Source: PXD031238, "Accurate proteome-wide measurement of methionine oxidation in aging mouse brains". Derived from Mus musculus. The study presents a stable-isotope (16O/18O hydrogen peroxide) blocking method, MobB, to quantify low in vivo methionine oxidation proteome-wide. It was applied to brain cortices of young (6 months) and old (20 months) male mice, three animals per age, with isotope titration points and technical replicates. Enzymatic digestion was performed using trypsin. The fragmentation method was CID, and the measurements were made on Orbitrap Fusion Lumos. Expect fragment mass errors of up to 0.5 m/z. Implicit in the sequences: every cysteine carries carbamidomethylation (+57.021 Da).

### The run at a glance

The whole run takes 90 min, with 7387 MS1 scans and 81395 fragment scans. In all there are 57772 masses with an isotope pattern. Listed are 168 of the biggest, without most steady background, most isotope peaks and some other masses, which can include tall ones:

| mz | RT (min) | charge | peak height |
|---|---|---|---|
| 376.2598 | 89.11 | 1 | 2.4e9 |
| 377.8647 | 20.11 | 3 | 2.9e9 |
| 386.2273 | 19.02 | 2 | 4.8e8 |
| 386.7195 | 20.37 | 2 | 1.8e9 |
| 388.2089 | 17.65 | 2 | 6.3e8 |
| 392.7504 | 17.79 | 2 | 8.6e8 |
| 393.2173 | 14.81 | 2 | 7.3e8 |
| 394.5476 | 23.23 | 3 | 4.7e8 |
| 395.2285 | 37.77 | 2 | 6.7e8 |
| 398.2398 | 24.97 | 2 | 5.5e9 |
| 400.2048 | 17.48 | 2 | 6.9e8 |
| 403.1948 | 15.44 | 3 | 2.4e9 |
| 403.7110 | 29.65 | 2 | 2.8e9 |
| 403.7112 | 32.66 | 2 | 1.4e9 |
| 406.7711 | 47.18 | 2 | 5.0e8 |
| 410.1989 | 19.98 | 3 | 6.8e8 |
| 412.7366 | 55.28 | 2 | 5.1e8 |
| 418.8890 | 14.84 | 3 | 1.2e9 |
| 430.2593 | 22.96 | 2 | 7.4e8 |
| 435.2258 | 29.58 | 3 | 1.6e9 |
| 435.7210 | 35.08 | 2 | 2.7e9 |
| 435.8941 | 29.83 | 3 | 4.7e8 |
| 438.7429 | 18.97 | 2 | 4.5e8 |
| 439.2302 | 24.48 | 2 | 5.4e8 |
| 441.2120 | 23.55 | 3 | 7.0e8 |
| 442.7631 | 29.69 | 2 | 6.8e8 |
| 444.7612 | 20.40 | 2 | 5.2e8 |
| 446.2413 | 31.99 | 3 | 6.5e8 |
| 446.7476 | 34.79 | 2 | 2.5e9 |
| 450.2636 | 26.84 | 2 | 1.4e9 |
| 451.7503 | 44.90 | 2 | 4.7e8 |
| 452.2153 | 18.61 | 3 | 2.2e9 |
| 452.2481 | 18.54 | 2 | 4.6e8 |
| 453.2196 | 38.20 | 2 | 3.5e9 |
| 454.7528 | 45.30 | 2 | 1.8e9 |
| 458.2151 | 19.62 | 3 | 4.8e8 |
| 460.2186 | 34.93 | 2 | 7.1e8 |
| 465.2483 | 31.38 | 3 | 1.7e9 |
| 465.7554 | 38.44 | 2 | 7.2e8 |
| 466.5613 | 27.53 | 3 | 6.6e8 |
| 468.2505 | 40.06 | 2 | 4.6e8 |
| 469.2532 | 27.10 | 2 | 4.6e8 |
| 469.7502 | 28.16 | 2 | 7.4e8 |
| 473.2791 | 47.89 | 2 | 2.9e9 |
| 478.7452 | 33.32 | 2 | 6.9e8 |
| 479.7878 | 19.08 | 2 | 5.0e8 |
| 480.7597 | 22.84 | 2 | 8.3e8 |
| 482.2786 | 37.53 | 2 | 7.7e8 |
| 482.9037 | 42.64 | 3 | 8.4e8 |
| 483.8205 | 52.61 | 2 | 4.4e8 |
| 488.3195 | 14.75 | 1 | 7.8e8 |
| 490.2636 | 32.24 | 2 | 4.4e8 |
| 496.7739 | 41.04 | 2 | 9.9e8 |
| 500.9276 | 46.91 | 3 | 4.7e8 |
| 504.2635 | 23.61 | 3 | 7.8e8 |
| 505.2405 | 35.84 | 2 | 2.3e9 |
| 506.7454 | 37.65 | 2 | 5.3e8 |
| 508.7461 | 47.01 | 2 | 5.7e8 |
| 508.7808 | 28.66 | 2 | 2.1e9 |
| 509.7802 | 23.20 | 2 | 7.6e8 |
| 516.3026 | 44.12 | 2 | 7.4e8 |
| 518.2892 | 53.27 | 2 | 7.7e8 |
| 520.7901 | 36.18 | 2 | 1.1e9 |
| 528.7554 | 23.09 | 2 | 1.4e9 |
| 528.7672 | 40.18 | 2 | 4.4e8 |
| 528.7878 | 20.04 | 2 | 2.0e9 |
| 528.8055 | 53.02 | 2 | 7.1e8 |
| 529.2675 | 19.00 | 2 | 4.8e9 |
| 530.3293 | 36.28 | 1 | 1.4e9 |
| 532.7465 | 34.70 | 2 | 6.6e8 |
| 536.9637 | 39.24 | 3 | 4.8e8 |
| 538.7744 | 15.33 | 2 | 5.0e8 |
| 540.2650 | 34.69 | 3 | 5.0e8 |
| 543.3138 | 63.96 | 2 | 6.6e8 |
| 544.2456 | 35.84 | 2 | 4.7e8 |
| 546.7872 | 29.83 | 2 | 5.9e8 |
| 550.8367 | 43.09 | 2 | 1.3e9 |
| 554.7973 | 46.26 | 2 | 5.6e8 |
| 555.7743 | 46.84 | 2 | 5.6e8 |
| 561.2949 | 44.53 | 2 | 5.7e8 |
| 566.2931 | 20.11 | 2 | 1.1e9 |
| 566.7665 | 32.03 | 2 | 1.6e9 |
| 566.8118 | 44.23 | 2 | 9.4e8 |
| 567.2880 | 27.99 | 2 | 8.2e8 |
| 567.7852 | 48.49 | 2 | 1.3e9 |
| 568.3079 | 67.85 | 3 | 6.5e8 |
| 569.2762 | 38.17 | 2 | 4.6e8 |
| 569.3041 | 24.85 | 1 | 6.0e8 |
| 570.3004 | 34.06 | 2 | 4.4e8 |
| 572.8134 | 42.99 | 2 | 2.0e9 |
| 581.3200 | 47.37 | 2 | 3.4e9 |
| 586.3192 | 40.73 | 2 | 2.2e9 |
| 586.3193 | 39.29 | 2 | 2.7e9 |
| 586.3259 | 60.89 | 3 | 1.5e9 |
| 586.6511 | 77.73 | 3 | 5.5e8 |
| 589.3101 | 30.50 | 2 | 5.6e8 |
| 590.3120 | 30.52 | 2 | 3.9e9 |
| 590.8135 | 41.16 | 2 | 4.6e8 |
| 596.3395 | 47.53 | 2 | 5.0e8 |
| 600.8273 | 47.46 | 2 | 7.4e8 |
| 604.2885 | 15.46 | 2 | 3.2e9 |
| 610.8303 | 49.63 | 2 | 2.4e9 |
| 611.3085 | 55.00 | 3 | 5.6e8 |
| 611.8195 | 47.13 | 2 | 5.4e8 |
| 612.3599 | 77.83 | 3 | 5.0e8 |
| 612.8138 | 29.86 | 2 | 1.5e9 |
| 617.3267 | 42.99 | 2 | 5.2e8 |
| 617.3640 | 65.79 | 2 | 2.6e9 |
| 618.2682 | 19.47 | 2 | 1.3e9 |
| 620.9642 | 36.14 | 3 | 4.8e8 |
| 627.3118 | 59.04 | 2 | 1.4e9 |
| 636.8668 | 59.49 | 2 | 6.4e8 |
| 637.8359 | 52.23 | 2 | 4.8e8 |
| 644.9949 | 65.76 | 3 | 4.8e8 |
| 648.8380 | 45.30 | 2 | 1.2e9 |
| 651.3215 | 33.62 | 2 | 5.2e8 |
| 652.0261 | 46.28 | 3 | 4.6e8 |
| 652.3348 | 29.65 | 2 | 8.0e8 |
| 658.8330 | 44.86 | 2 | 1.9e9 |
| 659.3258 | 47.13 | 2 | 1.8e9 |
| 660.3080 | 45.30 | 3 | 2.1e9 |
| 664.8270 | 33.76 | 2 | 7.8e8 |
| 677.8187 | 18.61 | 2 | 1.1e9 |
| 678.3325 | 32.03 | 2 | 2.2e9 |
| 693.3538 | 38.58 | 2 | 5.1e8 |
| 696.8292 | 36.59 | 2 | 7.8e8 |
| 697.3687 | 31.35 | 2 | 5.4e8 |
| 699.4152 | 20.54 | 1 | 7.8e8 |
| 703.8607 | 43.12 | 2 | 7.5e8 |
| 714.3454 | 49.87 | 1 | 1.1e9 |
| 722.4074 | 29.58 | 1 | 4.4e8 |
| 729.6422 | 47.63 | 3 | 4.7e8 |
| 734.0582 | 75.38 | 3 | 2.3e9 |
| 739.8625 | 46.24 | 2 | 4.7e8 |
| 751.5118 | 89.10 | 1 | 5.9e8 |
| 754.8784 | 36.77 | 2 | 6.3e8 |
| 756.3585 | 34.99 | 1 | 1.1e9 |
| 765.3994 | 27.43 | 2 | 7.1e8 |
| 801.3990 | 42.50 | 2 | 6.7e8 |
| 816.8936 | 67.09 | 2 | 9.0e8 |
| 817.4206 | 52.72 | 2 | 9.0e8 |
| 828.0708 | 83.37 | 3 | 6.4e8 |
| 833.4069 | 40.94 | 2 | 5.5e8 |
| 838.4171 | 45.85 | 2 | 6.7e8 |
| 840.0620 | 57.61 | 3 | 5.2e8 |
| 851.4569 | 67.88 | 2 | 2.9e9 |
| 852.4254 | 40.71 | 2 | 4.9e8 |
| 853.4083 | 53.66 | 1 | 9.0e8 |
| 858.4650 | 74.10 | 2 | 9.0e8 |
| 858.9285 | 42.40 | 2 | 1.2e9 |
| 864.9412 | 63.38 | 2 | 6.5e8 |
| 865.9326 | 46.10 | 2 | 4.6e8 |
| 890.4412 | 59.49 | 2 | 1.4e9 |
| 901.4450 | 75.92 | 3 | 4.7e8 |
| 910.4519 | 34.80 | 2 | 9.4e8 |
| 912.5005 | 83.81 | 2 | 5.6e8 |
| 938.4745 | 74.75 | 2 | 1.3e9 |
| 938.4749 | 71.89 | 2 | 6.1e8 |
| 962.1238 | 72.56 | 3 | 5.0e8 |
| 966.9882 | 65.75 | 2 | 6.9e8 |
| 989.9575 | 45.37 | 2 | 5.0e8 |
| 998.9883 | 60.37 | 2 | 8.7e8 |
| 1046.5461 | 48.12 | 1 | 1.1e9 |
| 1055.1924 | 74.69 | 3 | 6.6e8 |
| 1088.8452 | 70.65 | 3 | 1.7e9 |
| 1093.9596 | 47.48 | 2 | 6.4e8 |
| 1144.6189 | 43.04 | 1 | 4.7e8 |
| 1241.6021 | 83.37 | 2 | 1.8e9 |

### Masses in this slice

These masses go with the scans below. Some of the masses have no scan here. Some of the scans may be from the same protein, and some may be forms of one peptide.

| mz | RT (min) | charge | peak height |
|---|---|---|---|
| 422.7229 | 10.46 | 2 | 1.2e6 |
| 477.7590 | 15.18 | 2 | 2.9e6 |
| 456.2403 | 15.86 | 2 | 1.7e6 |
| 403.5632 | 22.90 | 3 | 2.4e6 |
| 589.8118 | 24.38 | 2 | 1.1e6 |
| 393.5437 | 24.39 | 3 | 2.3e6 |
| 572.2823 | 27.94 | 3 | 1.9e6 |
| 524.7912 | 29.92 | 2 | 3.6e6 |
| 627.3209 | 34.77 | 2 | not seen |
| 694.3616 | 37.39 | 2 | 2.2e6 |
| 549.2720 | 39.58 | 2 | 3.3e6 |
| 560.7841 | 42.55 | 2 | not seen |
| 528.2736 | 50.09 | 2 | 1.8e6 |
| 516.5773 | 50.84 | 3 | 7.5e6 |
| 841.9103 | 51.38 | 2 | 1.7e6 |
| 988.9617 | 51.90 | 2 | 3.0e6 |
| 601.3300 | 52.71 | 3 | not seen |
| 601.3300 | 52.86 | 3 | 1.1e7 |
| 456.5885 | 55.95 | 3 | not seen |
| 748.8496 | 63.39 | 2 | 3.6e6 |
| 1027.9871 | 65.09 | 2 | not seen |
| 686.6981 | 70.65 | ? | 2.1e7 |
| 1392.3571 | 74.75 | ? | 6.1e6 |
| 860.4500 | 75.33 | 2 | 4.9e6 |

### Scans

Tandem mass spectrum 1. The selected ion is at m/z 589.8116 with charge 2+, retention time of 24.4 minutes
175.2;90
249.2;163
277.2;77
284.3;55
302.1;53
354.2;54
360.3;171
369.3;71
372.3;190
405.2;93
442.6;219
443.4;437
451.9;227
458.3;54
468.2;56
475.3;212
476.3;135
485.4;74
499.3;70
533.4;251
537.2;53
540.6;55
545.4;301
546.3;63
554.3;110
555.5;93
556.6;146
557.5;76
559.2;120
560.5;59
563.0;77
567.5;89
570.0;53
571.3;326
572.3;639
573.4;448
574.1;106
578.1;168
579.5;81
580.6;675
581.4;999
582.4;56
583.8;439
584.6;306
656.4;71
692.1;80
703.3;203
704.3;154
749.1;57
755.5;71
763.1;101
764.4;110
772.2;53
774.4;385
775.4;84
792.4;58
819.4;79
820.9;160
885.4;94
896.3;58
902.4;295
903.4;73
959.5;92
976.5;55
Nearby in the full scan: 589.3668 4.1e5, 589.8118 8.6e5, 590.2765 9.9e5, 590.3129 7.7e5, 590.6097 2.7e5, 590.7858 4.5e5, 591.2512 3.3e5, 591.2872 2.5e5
Possible peptides:
1. LYQALDDGKR (99%)
From: Nesprin-1 (Syne1, Q6ZWR6)
Assignments: 580.6 prec-H2O++, 572.3 b(5)-NH3 or y(5)-H2O, 774.4 y(7), 571.3 b(5)-H2O, 902.4 y(8), 533.4 y(9)++, 451.9 y(8)++, 475.3 y(4), 703.3 y(6), 360.3 y(3), 249.2 a(2), 476.3 b(4), 405.2 b(3), 175.2 y(1), 775.4 y(7) 13C, 819.4 b(7), 277.2 b(2), 903.4 y(8) 13C, 976.5 a(9)

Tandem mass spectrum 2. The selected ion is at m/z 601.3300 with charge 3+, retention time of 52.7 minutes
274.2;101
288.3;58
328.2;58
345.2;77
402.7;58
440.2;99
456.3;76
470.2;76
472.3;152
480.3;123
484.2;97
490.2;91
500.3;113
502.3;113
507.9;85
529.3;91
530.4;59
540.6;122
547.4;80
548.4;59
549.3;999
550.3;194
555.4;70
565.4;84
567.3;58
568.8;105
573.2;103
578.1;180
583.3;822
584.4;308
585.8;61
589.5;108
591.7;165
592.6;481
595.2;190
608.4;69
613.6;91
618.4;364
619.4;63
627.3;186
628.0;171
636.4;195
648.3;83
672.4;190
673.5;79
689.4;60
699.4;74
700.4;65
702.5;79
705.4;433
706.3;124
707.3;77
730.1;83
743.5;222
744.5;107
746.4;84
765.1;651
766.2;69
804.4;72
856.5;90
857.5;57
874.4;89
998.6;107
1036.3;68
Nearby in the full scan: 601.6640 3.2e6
Possible peptides:
1. SWDTKPGLLVGVPGM[+15.9949]VK isolated at M+2 (80%)
2. SWDTKPGLLVGVP[+15.9949]GMVK isolated at M+2 (15%)
Too few site-determining ions to place the modification firmly.
From: Glutathione hydrolase 7 (Ggt7, Q99JP7)
Assignments (top candidate): 549.3 b(10)++, 618.4 b(5), 627.3 b(12)++, 578.1 b(11)++, 591.7 y(12)++, 472.3 b(4)-H2O, 998.6 b(9), 568.8 b(11)-H2O++, 274.2 b(2), 529.3 y(5)-H2O, 490.2 b(4), 547.4 y(5), 619.4 b(5) 13C

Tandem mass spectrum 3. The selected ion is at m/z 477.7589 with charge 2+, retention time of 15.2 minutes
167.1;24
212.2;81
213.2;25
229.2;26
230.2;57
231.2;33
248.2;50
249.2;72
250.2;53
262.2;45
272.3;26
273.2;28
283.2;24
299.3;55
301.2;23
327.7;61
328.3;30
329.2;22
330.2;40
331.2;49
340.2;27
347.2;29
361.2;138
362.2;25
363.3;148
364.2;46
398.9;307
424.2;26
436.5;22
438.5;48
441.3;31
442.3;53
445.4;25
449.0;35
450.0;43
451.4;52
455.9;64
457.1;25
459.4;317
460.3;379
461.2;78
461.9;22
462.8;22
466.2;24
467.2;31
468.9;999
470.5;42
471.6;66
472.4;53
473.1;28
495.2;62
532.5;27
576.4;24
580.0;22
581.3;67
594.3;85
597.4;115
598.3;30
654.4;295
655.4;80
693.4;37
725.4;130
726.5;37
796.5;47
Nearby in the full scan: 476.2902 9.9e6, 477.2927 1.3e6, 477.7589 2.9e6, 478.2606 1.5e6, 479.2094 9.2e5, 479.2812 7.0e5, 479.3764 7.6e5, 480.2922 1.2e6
Possible peptides:
1. GTAAGHVVSR (99%)
From: Protocadherin gamma-C3 (Pcdhgc3, Q91XX1)
Assignments: 468.9 prec-H2O++, 460.3 y(4), 398.9 y(8)++, 654.4 y(6), 363.3 y(7)++, 361.2 y(3), 725.4 y(7), 597.4 y(5), 594.3 b(7), 212.2 b(3)-H2O, 655.4 y(6) 13C, 461.2 y(4) 13C, 495.2 b(6), 230.2 b(3), 442.3 y(4)-H2O, 796.5 y(8), 262.2 y(2), 693.4 b(8), 726.5 y(7) 13C, 598.3 y(5) 13C, 273.2 a(4), 340.2 b(5)-H2O, 362.2 y(3) 13C, 576.4 b(7)-H2O, 283.2 b(4)-H2O, 301.2 b(4)

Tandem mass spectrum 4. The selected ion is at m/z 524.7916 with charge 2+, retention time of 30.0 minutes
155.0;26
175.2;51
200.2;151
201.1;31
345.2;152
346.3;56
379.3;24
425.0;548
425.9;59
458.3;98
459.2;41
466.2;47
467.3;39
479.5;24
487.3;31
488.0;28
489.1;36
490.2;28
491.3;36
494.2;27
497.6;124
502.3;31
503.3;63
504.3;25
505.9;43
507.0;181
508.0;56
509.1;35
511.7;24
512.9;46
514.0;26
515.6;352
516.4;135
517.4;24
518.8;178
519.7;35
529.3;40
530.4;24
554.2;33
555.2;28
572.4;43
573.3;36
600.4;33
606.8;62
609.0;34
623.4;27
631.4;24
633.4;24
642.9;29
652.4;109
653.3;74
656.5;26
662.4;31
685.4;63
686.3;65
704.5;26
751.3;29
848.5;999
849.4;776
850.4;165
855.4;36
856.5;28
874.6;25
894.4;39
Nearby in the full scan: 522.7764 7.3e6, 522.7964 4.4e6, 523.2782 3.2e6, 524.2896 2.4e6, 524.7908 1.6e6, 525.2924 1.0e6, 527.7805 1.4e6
Possible peptides:
1. AKPVWYAGR isolated at M+1 (75%)
2. something else (25%)
From: 2-oxoglutarate dehydrogenase complex component E1 (Ogdh, Q60597), if the peptide is right
Assignments: 848.5 y(7), 425.0 y(7)++, 515.6 prec-H2O++, 200.2 b(2), 652.4 y(5), 175.2 y(1), 466.2 y(4), 855.4 b(8)-H2O, 751.3 y(6), 379.3 b(4)-NH3

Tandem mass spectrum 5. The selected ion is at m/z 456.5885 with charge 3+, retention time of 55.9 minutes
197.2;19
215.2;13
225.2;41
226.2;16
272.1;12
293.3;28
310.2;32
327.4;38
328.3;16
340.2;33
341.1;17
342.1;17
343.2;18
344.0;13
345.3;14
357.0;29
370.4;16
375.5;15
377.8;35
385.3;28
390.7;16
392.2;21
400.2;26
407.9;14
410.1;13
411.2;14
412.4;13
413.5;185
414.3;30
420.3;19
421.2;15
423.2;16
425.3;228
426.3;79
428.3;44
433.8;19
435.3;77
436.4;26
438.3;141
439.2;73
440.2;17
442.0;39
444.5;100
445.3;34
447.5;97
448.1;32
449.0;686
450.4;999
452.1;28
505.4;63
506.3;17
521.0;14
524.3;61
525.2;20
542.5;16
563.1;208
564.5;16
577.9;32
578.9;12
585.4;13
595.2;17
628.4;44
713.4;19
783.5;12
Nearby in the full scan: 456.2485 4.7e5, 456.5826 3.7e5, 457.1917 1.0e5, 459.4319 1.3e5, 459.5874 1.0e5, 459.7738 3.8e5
Possible peptides:
1. LEAALADVPELAR (85%)
2. something else (15%)
From: 1,4-alpha-glucan-branching enzyme (Gbe1, Q9D6Y9)
Assignments: 450.4 prec-H2O+++, 563.1 y(11)++, 505.4 b(10)++, 293.3 y(5)++, 385.3 b(4), 400.2 y(7)++

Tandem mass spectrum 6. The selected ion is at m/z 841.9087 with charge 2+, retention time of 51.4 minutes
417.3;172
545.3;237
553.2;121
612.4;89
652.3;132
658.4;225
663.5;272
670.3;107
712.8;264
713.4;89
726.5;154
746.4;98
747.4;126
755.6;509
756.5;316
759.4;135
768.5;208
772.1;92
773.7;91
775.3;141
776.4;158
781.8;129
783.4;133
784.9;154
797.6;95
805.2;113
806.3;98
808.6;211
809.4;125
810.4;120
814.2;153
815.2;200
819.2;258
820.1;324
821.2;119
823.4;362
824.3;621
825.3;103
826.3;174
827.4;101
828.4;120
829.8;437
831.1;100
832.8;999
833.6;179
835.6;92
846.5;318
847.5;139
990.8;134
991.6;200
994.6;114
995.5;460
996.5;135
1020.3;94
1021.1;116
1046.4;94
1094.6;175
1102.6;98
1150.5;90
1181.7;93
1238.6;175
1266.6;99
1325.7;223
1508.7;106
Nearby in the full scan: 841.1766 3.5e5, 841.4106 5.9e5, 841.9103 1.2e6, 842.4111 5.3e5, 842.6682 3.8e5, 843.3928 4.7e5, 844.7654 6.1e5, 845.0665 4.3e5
Possible peptides:
1. EEVSGSVM[+15.9949]STLQELR isolated at M+2 (65%)
2. something else (35%)
From: Nesprin-1 (Syne1, Q6ZWR6), if the peptide is right
Assignments: 832.8 prec-NH3++, 846.5 y(7), 545.3 y(4), 658.4 y(5), 417.3 y(3), 847.5 y(7) 13C, 759.4 y(6), 670.3 b(7)-H2O

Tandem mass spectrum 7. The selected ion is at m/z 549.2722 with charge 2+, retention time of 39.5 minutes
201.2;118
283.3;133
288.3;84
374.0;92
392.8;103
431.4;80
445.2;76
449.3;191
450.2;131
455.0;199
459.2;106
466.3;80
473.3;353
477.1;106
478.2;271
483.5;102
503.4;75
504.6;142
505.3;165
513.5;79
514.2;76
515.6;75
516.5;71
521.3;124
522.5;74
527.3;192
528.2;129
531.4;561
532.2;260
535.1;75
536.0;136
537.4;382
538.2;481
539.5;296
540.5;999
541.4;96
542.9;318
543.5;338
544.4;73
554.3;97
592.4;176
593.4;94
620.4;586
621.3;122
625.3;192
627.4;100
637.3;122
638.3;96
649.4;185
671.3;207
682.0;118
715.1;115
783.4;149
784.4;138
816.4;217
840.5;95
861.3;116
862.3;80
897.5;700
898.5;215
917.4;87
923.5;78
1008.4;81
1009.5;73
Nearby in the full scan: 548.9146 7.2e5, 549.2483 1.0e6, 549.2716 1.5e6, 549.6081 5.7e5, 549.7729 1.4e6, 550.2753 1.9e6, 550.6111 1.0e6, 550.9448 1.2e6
Possible peptides:
1. AEGGYFGQIR (99%)
From: THO complex subunit 2 (Thoc2, B1AZI6)
Assignments: 540.5 prec-H2O++, 897.5 y(8), 620.4 y(5), 473.3 y(4), 478.2 b(5), 898.5 y(8) 13C, 625.3 b(6), 449.3 y(8)++, 783.4 y(6), 621.3 y(5) 13C, 201.2 b(2), 840.5 y(7), 288.3 y(2), 923.5 b(9)

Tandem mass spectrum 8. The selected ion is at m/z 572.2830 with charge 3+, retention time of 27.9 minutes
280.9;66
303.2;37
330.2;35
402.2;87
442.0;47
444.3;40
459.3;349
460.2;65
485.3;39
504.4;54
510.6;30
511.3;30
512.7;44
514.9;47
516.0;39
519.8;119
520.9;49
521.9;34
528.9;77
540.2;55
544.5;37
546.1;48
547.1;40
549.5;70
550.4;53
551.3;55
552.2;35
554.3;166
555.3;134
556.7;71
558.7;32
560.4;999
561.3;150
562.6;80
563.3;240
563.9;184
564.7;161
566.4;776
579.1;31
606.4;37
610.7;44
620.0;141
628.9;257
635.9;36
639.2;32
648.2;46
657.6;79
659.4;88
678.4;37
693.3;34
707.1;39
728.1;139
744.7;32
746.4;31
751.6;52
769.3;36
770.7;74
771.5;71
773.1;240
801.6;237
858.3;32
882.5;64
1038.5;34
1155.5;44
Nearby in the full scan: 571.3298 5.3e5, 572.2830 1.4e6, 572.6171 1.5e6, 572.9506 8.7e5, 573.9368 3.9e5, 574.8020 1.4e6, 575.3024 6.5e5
Possible peptides:
1. LGGSSDHIDSSVTGVQR (99%)
From: NEDD4-binding protein 1 (N4bp1, Q6A037)
Assignments: 560.4 y(5), 566.4 prec-H2O+++, 459.3 y(4), 628.9 b(13)++, 773.1 y(15)++, 801.6 y(16)++, 561.3 y(5) 13C, 620.0 b(13)-H2O++, 519.8 b(11)-H2O++, 659.4 y(6), 402.2 y(3) or b(5), 460.2 y(4) 13C, 882.5 b(9), 1155.5 b(12), 485.3 b(10)++, 303.2 y(2), 330.2 y(6)++, 1038.5 b(11)-H2O, 746.4 y(7)

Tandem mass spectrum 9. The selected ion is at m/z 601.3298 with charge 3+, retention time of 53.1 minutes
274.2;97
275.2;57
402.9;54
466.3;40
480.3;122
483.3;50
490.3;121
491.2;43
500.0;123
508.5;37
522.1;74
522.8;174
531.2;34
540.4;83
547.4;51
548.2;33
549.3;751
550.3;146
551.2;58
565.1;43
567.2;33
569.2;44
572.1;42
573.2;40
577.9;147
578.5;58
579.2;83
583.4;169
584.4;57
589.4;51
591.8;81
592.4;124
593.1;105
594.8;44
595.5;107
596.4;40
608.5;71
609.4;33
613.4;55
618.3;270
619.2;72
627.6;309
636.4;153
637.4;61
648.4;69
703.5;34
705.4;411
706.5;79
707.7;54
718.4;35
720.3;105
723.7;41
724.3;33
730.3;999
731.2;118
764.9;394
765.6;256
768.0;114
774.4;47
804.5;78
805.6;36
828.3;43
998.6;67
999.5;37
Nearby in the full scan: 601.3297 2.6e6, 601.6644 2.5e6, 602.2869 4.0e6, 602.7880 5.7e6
Possible peptides:
1. SWDTKPGLLVGVPGM[+15.9949]VK isolated at M+2 (75%)
2. SWDTKPGLLVGVP[+15.9949]GMVK isolated at M+2 (15%)
Too few site-determining ions to place the modification firmly.
From: Glutathione hydrolase 7 (Ggt7, Q99JP7)
Assignments (top candidate): 549.3 b(10)++, 627.6 b(12)++, 618.3 b(5), 577.9 b(11)++, 500.0 b(9)++, 490.3 b(4), 274.2 b(2), 540.4 b(10)-H2O++, 591.8 y(12)++, 619.2 b(5) 13C, 998.6 b(9), 547.4 y(5), 491.2 b(4) 13C, 999.5 b(9) 13C, 703.5 y(7)

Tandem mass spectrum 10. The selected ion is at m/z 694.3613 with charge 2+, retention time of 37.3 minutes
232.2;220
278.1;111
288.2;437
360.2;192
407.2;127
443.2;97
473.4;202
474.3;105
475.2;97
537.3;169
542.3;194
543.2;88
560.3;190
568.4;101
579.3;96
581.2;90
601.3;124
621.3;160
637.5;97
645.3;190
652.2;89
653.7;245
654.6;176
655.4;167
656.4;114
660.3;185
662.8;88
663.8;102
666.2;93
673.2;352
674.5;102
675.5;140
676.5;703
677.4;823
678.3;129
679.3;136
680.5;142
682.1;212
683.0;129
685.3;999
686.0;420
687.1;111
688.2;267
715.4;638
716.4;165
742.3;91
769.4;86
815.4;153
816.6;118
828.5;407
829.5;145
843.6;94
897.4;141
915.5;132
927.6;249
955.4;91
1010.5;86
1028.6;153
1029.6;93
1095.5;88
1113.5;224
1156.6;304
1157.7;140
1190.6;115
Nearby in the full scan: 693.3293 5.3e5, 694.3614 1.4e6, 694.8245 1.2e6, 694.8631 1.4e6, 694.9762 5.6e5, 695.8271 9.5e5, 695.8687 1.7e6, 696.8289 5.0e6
Possible peptides:
1. ETTEVINQLQGR (99%)
From: Nesprin-1 (Syne1, Q6ZWR6)
Assignments: 685.3 prec-H2O++, 715.4 y(6), 828.5 y(7), 673.2 b(6), 1156.6 b(10), 927.6 y(8), 232.2 y(2), 473.4 y(4), 542.3 b(5)-H2O, 360.2 y(3), 645.3 a(6), 560.3 b(5), 716.4 y(6) 13C, 1028.6 b(9), 829.5 y(7) 13C, 897.4 b(8)-H2O, 1157.7 y(10), 915.5 b(8), 601.3 y(5), 443.2 b(4)-H2O, 579.3 y(10)++, 1029.6 b(9) 13C, 543.2 b(5)-H2O 13C, 1010.5 b(9)-H2O, 769.4 b(7)-H2O

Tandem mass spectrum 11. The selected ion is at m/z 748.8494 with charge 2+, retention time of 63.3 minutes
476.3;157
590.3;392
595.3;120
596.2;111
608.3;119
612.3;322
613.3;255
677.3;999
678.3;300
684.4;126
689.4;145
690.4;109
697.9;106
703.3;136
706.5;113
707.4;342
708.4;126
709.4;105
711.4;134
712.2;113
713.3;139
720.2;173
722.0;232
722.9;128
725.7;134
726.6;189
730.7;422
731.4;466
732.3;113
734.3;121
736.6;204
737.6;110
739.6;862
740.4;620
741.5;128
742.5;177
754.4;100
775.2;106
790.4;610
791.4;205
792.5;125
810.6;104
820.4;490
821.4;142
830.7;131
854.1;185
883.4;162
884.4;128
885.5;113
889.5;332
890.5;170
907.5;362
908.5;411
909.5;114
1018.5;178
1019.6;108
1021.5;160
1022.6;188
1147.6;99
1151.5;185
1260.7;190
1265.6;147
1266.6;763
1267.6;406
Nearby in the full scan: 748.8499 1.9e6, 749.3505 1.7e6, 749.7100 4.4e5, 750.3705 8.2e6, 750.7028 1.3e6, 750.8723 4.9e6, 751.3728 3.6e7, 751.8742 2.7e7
Possible peptides:
1. SM[+15.9949]LEEVISNWDR isolated at M+2 (99%)
From: Nesprin-1 (Syne1, Q6ZWR6)
Assignments: 677.3 y(5), 790.4 y(6), 590.3 y(4), 889.5 y(7), 678.3 y(5) 13C, 791.4 y(6) 13C, 1260.7 y(10), 1018.5 y(8), 890.5 y(7) 13C, 476.3 y(3), 1147.6 y(9)

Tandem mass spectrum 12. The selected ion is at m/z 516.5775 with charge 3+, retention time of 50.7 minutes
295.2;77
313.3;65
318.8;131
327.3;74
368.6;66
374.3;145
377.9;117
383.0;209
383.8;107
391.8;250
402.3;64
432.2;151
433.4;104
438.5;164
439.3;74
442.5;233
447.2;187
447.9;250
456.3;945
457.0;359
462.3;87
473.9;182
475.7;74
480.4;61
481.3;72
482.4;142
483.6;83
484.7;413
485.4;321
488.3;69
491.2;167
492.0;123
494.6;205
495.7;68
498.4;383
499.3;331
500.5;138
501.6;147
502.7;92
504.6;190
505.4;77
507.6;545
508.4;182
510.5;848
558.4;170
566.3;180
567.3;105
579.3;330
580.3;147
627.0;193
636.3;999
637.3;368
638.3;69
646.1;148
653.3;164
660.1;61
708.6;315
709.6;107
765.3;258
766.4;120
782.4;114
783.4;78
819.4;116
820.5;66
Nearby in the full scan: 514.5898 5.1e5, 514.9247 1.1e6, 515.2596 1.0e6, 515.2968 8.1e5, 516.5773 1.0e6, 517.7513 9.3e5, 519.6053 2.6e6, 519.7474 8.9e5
Possible peptides:
1. KAQSHTEQSM[+15.9949]VER isolated at M+1 (50%)
2. KAQSHTEQ[+0.9840]SM[+15.9949]VER (10%)
3. something else (40%)
From: NEDD4-binding protein 1 (N4bp1, Q6A037), if the peptide is right
Assignments (top candidate): 510.5 prec-H2O+++, 498.4 y(8)++, 765.3 y(6), 447.9 y(7)++, 391.8 b(7)++, 653.3 b(6), 766.4 y(6) 13C, 782.4 b(7), 327.3 b(6)++

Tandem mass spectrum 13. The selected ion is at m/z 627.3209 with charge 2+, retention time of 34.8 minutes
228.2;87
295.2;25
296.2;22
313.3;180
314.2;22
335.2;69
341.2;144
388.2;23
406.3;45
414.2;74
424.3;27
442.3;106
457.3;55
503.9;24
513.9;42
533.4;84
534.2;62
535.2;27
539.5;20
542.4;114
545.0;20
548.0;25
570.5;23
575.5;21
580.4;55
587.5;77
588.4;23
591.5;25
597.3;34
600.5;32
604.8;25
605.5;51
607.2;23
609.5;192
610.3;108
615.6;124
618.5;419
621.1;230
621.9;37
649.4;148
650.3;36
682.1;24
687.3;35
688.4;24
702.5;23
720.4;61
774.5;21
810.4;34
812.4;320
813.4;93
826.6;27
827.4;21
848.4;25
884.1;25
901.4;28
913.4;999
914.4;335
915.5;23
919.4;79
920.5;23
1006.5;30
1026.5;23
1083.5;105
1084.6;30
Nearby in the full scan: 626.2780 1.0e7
Possible peptides:
1. GLGITYDQASTK (99%)
From: Microtubule-associated protein 2 (Map2, P20357)
Assignments: 913.4 y(8), 618.5 prec-H2O++, 914.4 y(8) 13C, 812.4 y(7), 313.3 a(4), 649.4 y(6), 341.2 b(4), 542.4 y(10)++, 442.3 b(5), 1083.5 y(10), 813.4 y(7) 13C, 228.2 b(3), 533.4 y(10)-H2O++, 919.4 b(9), 414.2 a(5), 335.2 y(3), 720.4 b(7), 605.5 b(6), 406.3 y(4), 650.3 y(6) 13C, 1084.6 y(10) 13C, 1006.5 b(10), 901.4 b(9)-H2O, 424.3 b(5)-H2O, 848.4 b(8), 388.2 y(4)-H2O, 1026.5 y(9), 920.5 b(9) 13C

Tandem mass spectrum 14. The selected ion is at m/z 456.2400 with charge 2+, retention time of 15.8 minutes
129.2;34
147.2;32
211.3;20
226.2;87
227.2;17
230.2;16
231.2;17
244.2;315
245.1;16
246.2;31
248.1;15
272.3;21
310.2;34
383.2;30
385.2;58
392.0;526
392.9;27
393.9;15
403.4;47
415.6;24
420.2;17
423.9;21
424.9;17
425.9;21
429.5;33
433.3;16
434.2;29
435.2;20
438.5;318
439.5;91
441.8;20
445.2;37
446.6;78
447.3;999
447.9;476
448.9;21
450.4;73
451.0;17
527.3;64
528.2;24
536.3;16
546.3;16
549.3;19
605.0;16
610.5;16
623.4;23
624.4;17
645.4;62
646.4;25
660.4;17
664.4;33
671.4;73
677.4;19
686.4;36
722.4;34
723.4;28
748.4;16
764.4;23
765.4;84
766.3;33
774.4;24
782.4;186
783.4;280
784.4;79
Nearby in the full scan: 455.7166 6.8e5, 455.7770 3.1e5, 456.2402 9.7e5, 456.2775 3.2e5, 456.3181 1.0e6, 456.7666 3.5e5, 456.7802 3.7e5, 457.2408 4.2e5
Possible peptides:
1. KPWDHTK (98%)
From: Nesprin-1 (Syne1, Q6ZWR6)
Assignments: 447.3 prec-H2O++, 392.0 y(6)++, 783.4 y(6), 226.2 b(2), 765.4 b(6), 784.4 y(6) 13C, 527.3 b(4), 385.2 y(3), 686.4 y(5), 129.2 y(1)-H2O, 664.4 b(5), 147.2 y(1), 528.2 b(4) 13C

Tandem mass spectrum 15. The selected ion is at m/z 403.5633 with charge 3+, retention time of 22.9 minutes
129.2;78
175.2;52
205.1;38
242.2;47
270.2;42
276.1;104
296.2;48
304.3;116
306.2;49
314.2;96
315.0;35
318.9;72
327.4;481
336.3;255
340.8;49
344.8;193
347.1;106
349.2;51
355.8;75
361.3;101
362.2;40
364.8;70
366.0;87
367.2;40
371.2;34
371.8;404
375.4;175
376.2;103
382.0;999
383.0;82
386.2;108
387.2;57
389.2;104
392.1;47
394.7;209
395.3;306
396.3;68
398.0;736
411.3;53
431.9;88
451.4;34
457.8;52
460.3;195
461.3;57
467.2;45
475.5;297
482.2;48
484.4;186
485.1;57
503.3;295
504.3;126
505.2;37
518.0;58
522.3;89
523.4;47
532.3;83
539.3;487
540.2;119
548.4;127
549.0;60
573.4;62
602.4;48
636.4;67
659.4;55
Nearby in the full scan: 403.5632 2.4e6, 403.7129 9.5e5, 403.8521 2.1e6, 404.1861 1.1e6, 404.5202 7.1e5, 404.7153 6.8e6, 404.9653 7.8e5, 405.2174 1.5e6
Possible peptides:
1. LKEQHLLGDR (99%)
From: Nesprin-1 (Syne1, Q6ZWR6)
Assignments: 539.3 y(9)-H2O++, 460.3 y(4) or b(8)++, 484.4 y(8)++, 375.4 b(6)++, 548.4 y(9)++, 347.1 y(3), 431.9 b(7)++, 366.0 y(9)+++ or b(6)-H2O++, 355.8 y(6)++, 318.9 b(5)++, 636.4 b(5), 573.4 y(5), 175.2 y(1), 242.2 b(2), 371.2 b(3)

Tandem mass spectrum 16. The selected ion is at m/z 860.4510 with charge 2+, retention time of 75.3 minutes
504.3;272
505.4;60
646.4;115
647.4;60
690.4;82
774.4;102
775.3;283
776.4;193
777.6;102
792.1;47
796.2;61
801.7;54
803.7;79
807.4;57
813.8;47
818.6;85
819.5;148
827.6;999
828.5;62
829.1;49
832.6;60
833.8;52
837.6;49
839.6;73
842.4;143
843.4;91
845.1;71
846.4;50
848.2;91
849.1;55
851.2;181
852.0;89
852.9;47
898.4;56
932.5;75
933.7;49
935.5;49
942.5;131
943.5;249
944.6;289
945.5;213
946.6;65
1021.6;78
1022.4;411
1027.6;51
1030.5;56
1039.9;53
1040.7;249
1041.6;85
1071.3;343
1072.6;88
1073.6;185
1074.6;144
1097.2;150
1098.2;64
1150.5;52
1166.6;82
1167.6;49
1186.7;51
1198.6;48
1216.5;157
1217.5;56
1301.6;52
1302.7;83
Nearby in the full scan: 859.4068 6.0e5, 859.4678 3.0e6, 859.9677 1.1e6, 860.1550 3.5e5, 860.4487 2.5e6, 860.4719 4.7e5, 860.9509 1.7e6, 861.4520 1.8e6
Possible peptides:
1. KM[+15.9949]FESFIESVPLFK isolated at M+2 (55%)
2. something else (45%)
From: cAMP-dependent protein kinase type II-alpha regulatory subunit (Prkar2a, P12367), if the peptide is right
Assignments: 504.3 y(4), 819.5 y(7), 1166.6 y(10), 690.4 y(6), 932.5 y(8), 505.4 y(4) 13C, 1186.7 a(10), 1167.6 y(10) 13C

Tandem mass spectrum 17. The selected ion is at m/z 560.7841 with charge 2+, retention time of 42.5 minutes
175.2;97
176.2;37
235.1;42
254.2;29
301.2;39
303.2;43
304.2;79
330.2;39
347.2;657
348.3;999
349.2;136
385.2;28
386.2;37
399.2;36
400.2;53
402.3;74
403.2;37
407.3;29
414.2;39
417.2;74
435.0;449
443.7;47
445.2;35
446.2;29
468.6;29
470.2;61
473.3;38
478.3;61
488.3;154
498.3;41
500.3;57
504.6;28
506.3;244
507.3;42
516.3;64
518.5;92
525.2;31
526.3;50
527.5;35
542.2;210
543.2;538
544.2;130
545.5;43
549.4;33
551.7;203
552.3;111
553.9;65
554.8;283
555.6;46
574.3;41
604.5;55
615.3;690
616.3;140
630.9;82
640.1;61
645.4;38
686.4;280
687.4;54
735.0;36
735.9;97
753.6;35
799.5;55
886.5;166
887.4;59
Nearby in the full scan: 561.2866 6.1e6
Possible peptides:
1. FSSLAPDLDR (99%)
From: Nesprin-1 (Syne1, Q6ZWR6)
Assignments: 615.3 y(5), 435.0 y(8)-H2O++, 686.4 y(6), 506.3 b(5), 551.7 prec-H2O++, 886.5 y(8), 488.3 b(5)-H2O, 616.3 y(5) 13C, 175.2 y(1), 518.5 y(4), 304.2 b(3)-H2O, 417.2 b(4)-H2O, 887.4 y(8) 13C, 500.3 y(4)-H2O, 799.5 y(7), 687.4 y(6) 13C, 400.2 y(7)++, 507.3 b(5) 13C, 235.1 b(2), 386.2 y(3)-NH3, 403.2 y(3), 407.3 a(4), 385.2 y(3)-H2O

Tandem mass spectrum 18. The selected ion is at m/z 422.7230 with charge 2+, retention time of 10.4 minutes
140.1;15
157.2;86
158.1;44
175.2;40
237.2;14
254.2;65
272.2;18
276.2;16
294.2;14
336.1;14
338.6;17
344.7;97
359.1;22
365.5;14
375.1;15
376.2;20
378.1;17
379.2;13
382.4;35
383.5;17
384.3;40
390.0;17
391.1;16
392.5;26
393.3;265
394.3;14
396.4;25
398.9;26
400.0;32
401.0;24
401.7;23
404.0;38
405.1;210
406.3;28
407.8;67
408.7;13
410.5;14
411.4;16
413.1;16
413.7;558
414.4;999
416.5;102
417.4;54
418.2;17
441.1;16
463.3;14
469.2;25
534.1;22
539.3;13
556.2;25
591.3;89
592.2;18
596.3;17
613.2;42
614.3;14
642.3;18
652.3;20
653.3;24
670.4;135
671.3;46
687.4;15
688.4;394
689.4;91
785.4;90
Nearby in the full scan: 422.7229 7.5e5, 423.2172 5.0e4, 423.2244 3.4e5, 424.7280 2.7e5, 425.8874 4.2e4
Possible peptides:
1. RPGASSGGR (99%)
From: Transmembrane protein 214 (Tmem214, Q8BM55)
Assignments: 413.7 prec-H2O++, 688.4 y(8), 670.4 b(8), 344.7 y(8)++, 689.4 y(8) 13C, 591.3 y(7), 157.2 y(1)-H2O, 254.2 b(2), 613.2 b(7), 175.2 y(1), 469.2 b(5), 556.2 b(6), 653.3 b(8)-NH3, 359.1 y(4)-NH3, 376.2 y(4), 652.3 b(8)-H2O, 592.2 y(7) 13C, 614.3 b(7) 13C

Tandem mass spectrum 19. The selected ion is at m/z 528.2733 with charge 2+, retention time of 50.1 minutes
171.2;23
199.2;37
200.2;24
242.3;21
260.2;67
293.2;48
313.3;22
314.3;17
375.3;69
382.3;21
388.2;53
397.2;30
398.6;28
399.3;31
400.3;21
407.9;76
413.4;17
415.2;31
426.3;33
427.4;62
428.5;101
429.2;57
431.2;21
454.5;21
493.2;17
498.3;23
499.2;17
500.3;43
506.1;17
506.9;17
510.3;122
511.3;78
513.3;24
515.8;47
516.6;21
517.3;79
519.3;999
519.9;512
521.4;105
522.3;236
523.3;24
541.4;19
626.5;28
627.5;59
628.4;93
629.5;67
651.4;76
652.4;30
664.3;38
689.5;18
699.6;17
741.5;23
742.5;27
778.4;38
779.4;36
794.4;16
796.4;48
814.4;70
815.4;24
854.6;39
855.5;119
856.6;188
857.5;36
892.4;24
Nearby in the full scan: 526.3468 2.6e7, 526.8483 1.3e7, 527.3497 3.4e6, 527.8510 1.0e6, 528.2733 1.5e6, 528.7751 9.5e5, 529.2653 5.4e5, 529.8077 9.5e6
Possible peptides:
1. QLYEFDIK (85%)
2. something else (15%)
From: N-acetylglucosamine-6-sulfatase (Gns, Q8BFR4)
Assignments: 519.3 prec-H2O++, 522.3 y(4), 517.3 b(4)-NH3, 651.4 y(5), 814.4 y(6), 375.3 y(3), 260.2 y(2), 388.2 b(3)-NH3, 778.4 b(6)-H2O, 664.3 b(5)-NH3, 652.4 y(5) 13C, 815.4 y(6) 13C, 892.4 b(7)-NH3, 523.3 y(4) 13C

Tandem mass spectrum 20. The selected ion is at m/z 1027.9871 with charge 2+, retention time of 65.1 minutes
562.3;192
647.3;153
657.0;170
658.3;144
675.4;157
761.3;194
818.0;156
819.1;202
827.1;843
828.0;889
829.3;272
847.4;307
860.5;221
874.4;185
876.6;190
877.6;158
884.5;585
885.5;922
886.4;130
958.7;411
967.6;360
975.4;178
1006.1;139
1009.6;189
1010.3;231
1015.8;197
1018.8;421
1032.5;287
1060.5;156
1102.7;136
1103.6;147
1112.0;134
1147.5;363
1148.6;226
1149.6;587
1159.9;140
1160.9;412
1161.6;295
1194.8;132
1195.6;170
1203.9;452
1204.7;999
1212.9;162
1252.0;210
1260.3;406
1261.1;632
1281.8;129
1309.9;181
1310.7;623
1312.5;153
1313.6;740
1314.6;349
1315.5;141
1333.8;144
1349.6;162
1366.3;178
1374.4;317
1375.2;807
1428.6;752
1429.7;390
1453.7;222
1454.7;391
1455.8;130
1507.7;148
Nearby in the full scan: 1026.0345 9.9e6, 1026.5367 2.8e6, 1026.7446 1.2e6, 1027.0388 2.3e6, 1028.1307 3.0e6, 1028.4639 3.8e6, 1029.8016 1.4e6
Possible peptides:
1. LYDGVSATSTWLNDVEER (80%)
2. something else (20%)
From: Nesprin-1 (Syne1, Q6ZWR6), if the peptide is right
Assignments: 1018.8 prec-H2O++, 1161.6 y(9), 761.3 y(6), 874.4 y(7), 1349.6 y(11), 675.4 y(11)++, 1060.5 y(8), 647.3 y(5), 1507.7 y(13)

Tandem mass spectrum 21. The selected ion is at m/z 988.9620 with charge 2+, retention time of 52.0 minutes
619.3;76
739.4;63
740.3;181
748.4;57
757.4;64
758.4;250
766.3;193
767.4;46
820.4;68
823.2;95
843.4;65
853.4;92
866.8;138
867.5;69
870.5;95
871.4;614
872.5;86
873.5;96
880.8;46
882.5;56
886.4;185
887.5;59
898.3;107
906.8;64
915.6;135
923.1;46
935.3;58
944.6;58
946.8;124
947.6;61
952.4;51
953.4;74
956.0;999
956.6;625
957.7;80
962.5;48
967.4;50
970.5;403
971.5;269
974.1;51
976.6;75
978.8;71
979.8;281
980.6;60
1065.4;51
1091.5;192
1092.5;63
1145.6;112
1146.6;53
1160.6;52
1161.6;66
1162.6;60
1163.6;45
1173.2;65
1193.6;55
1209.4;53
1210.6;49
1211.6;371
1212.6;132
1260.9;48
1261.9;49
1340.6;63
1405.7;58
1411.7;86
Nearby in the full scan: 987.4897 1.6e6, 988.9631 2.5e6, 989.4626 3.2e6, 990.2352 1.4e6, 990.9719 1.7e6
Possible peptides:
1. FPSSFAEPLDKGEM[+15.9949]EFK isolated at M+2 (30%)
2. something else (70%)
From: Microtubule-associated protein 2 (Map2, P20357), if the peptide is right
Assignments: 766.3 b(7), 1091.5 b(10), 619.3 b(6)-H2O, 976.6 b(9), 739.4 y(6)-NH3, 1092.5 b(10) 13C, 1405.7 b(13), 748.4 b(7)-H2O, 767.4 b(7) 13C

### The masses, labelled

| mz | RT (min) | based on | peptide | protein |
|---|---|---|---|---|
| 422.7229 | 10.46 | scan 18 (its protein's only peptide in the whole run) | RPGASSGGR | Tmem214 (rests on one peptide) |
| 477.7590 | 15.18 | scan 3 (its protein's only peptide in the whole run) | GTAAGHVVSR | Pcdhgc3 (rests on one peptide) |
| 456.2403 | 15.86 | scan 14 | KPWDHTK | Syne1 |
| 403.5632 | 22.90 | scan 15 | LKEQHLLGDR | Syne1 |
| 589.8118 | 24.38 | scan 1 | LYQALDDGKR | Syne1 |
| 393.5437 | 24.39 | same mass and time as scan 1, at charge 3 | LYQALDDGKR | Syne1 |
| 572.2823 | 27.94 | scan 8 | LGGSSDHIDSSVTGVQR | N4bp1 |
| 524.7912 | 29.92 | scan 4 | AKPVWYAGR isolated at M+1 (uncertain) | Ogdh, if the peptide is right |
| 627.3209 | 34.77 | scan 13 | GLGITYDQASTK | Map2 |
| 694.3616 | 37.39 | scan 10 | ETTEVINQLQGR | Syne1 |
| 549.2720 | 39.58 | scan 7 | AEGGYFGQIR | Thoc2 |
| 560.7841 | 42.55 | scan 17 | FSSLAPDLDR | Syne1 |
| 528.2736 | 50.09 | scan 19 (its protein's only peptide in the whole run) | QLYEFDIK | Gns (rests on one peptide) |
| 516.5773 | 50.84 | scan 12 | KAQSHTEQSM[+15.9949]VER isolated at M+1 (only a guess) | N4bp1, if the peptide is right |
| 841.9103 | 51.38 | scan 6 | EEVSGSVM[+15.9949]STLQELR isolated at M+2 (uncertain) | Syne1, if the peptide is right |
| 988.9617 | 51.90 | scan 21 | FPSSFAEPLDKGEM[+15.9949]EFK isolated at M+2 (only a guess) | Map2, if the peptide is right |
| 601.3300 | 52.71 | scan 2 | SWDTKPGLLVGVPGM[+15.9949]VK isolated at M+2 (site uncertain) | Ggt7 |
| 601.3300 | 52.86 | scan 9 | SWDTKPGLLVGVPGM[+15.9949]VK isolated at M+2 (site uncertain) | Ggt7 |
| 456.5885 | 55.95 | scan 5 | LEAALADVPELAR | Gbe1 |
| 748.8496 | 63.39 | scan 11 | SM[+15.9949]LEEVISNWDR isolated at M+2 | Syne1 |
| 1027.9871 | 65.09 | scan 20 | LYDGVSATSTWLNDVEER (uncertain) | Syne1, if the peptide is right |
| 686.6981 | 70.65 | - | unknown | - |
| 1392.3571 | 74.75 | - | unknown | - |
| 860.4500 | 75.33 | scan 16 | KM[+15.9949]FESFIESVPLFK isolated at M+2 (uncertain) | Prkar2a, if the peptide is right |

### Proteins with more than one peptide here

- Scans 1, 10, 11, 14, 15 and 17: 6 peptides of Nesprin-1 (Syne1, Q6ZWR6). These scans cover residues 606-617, 890-896, 5220-5231, 6749-6758, 7048-7057 and 7406-7415 of its 8799 residues. Scans 6 and 20 may belong here too.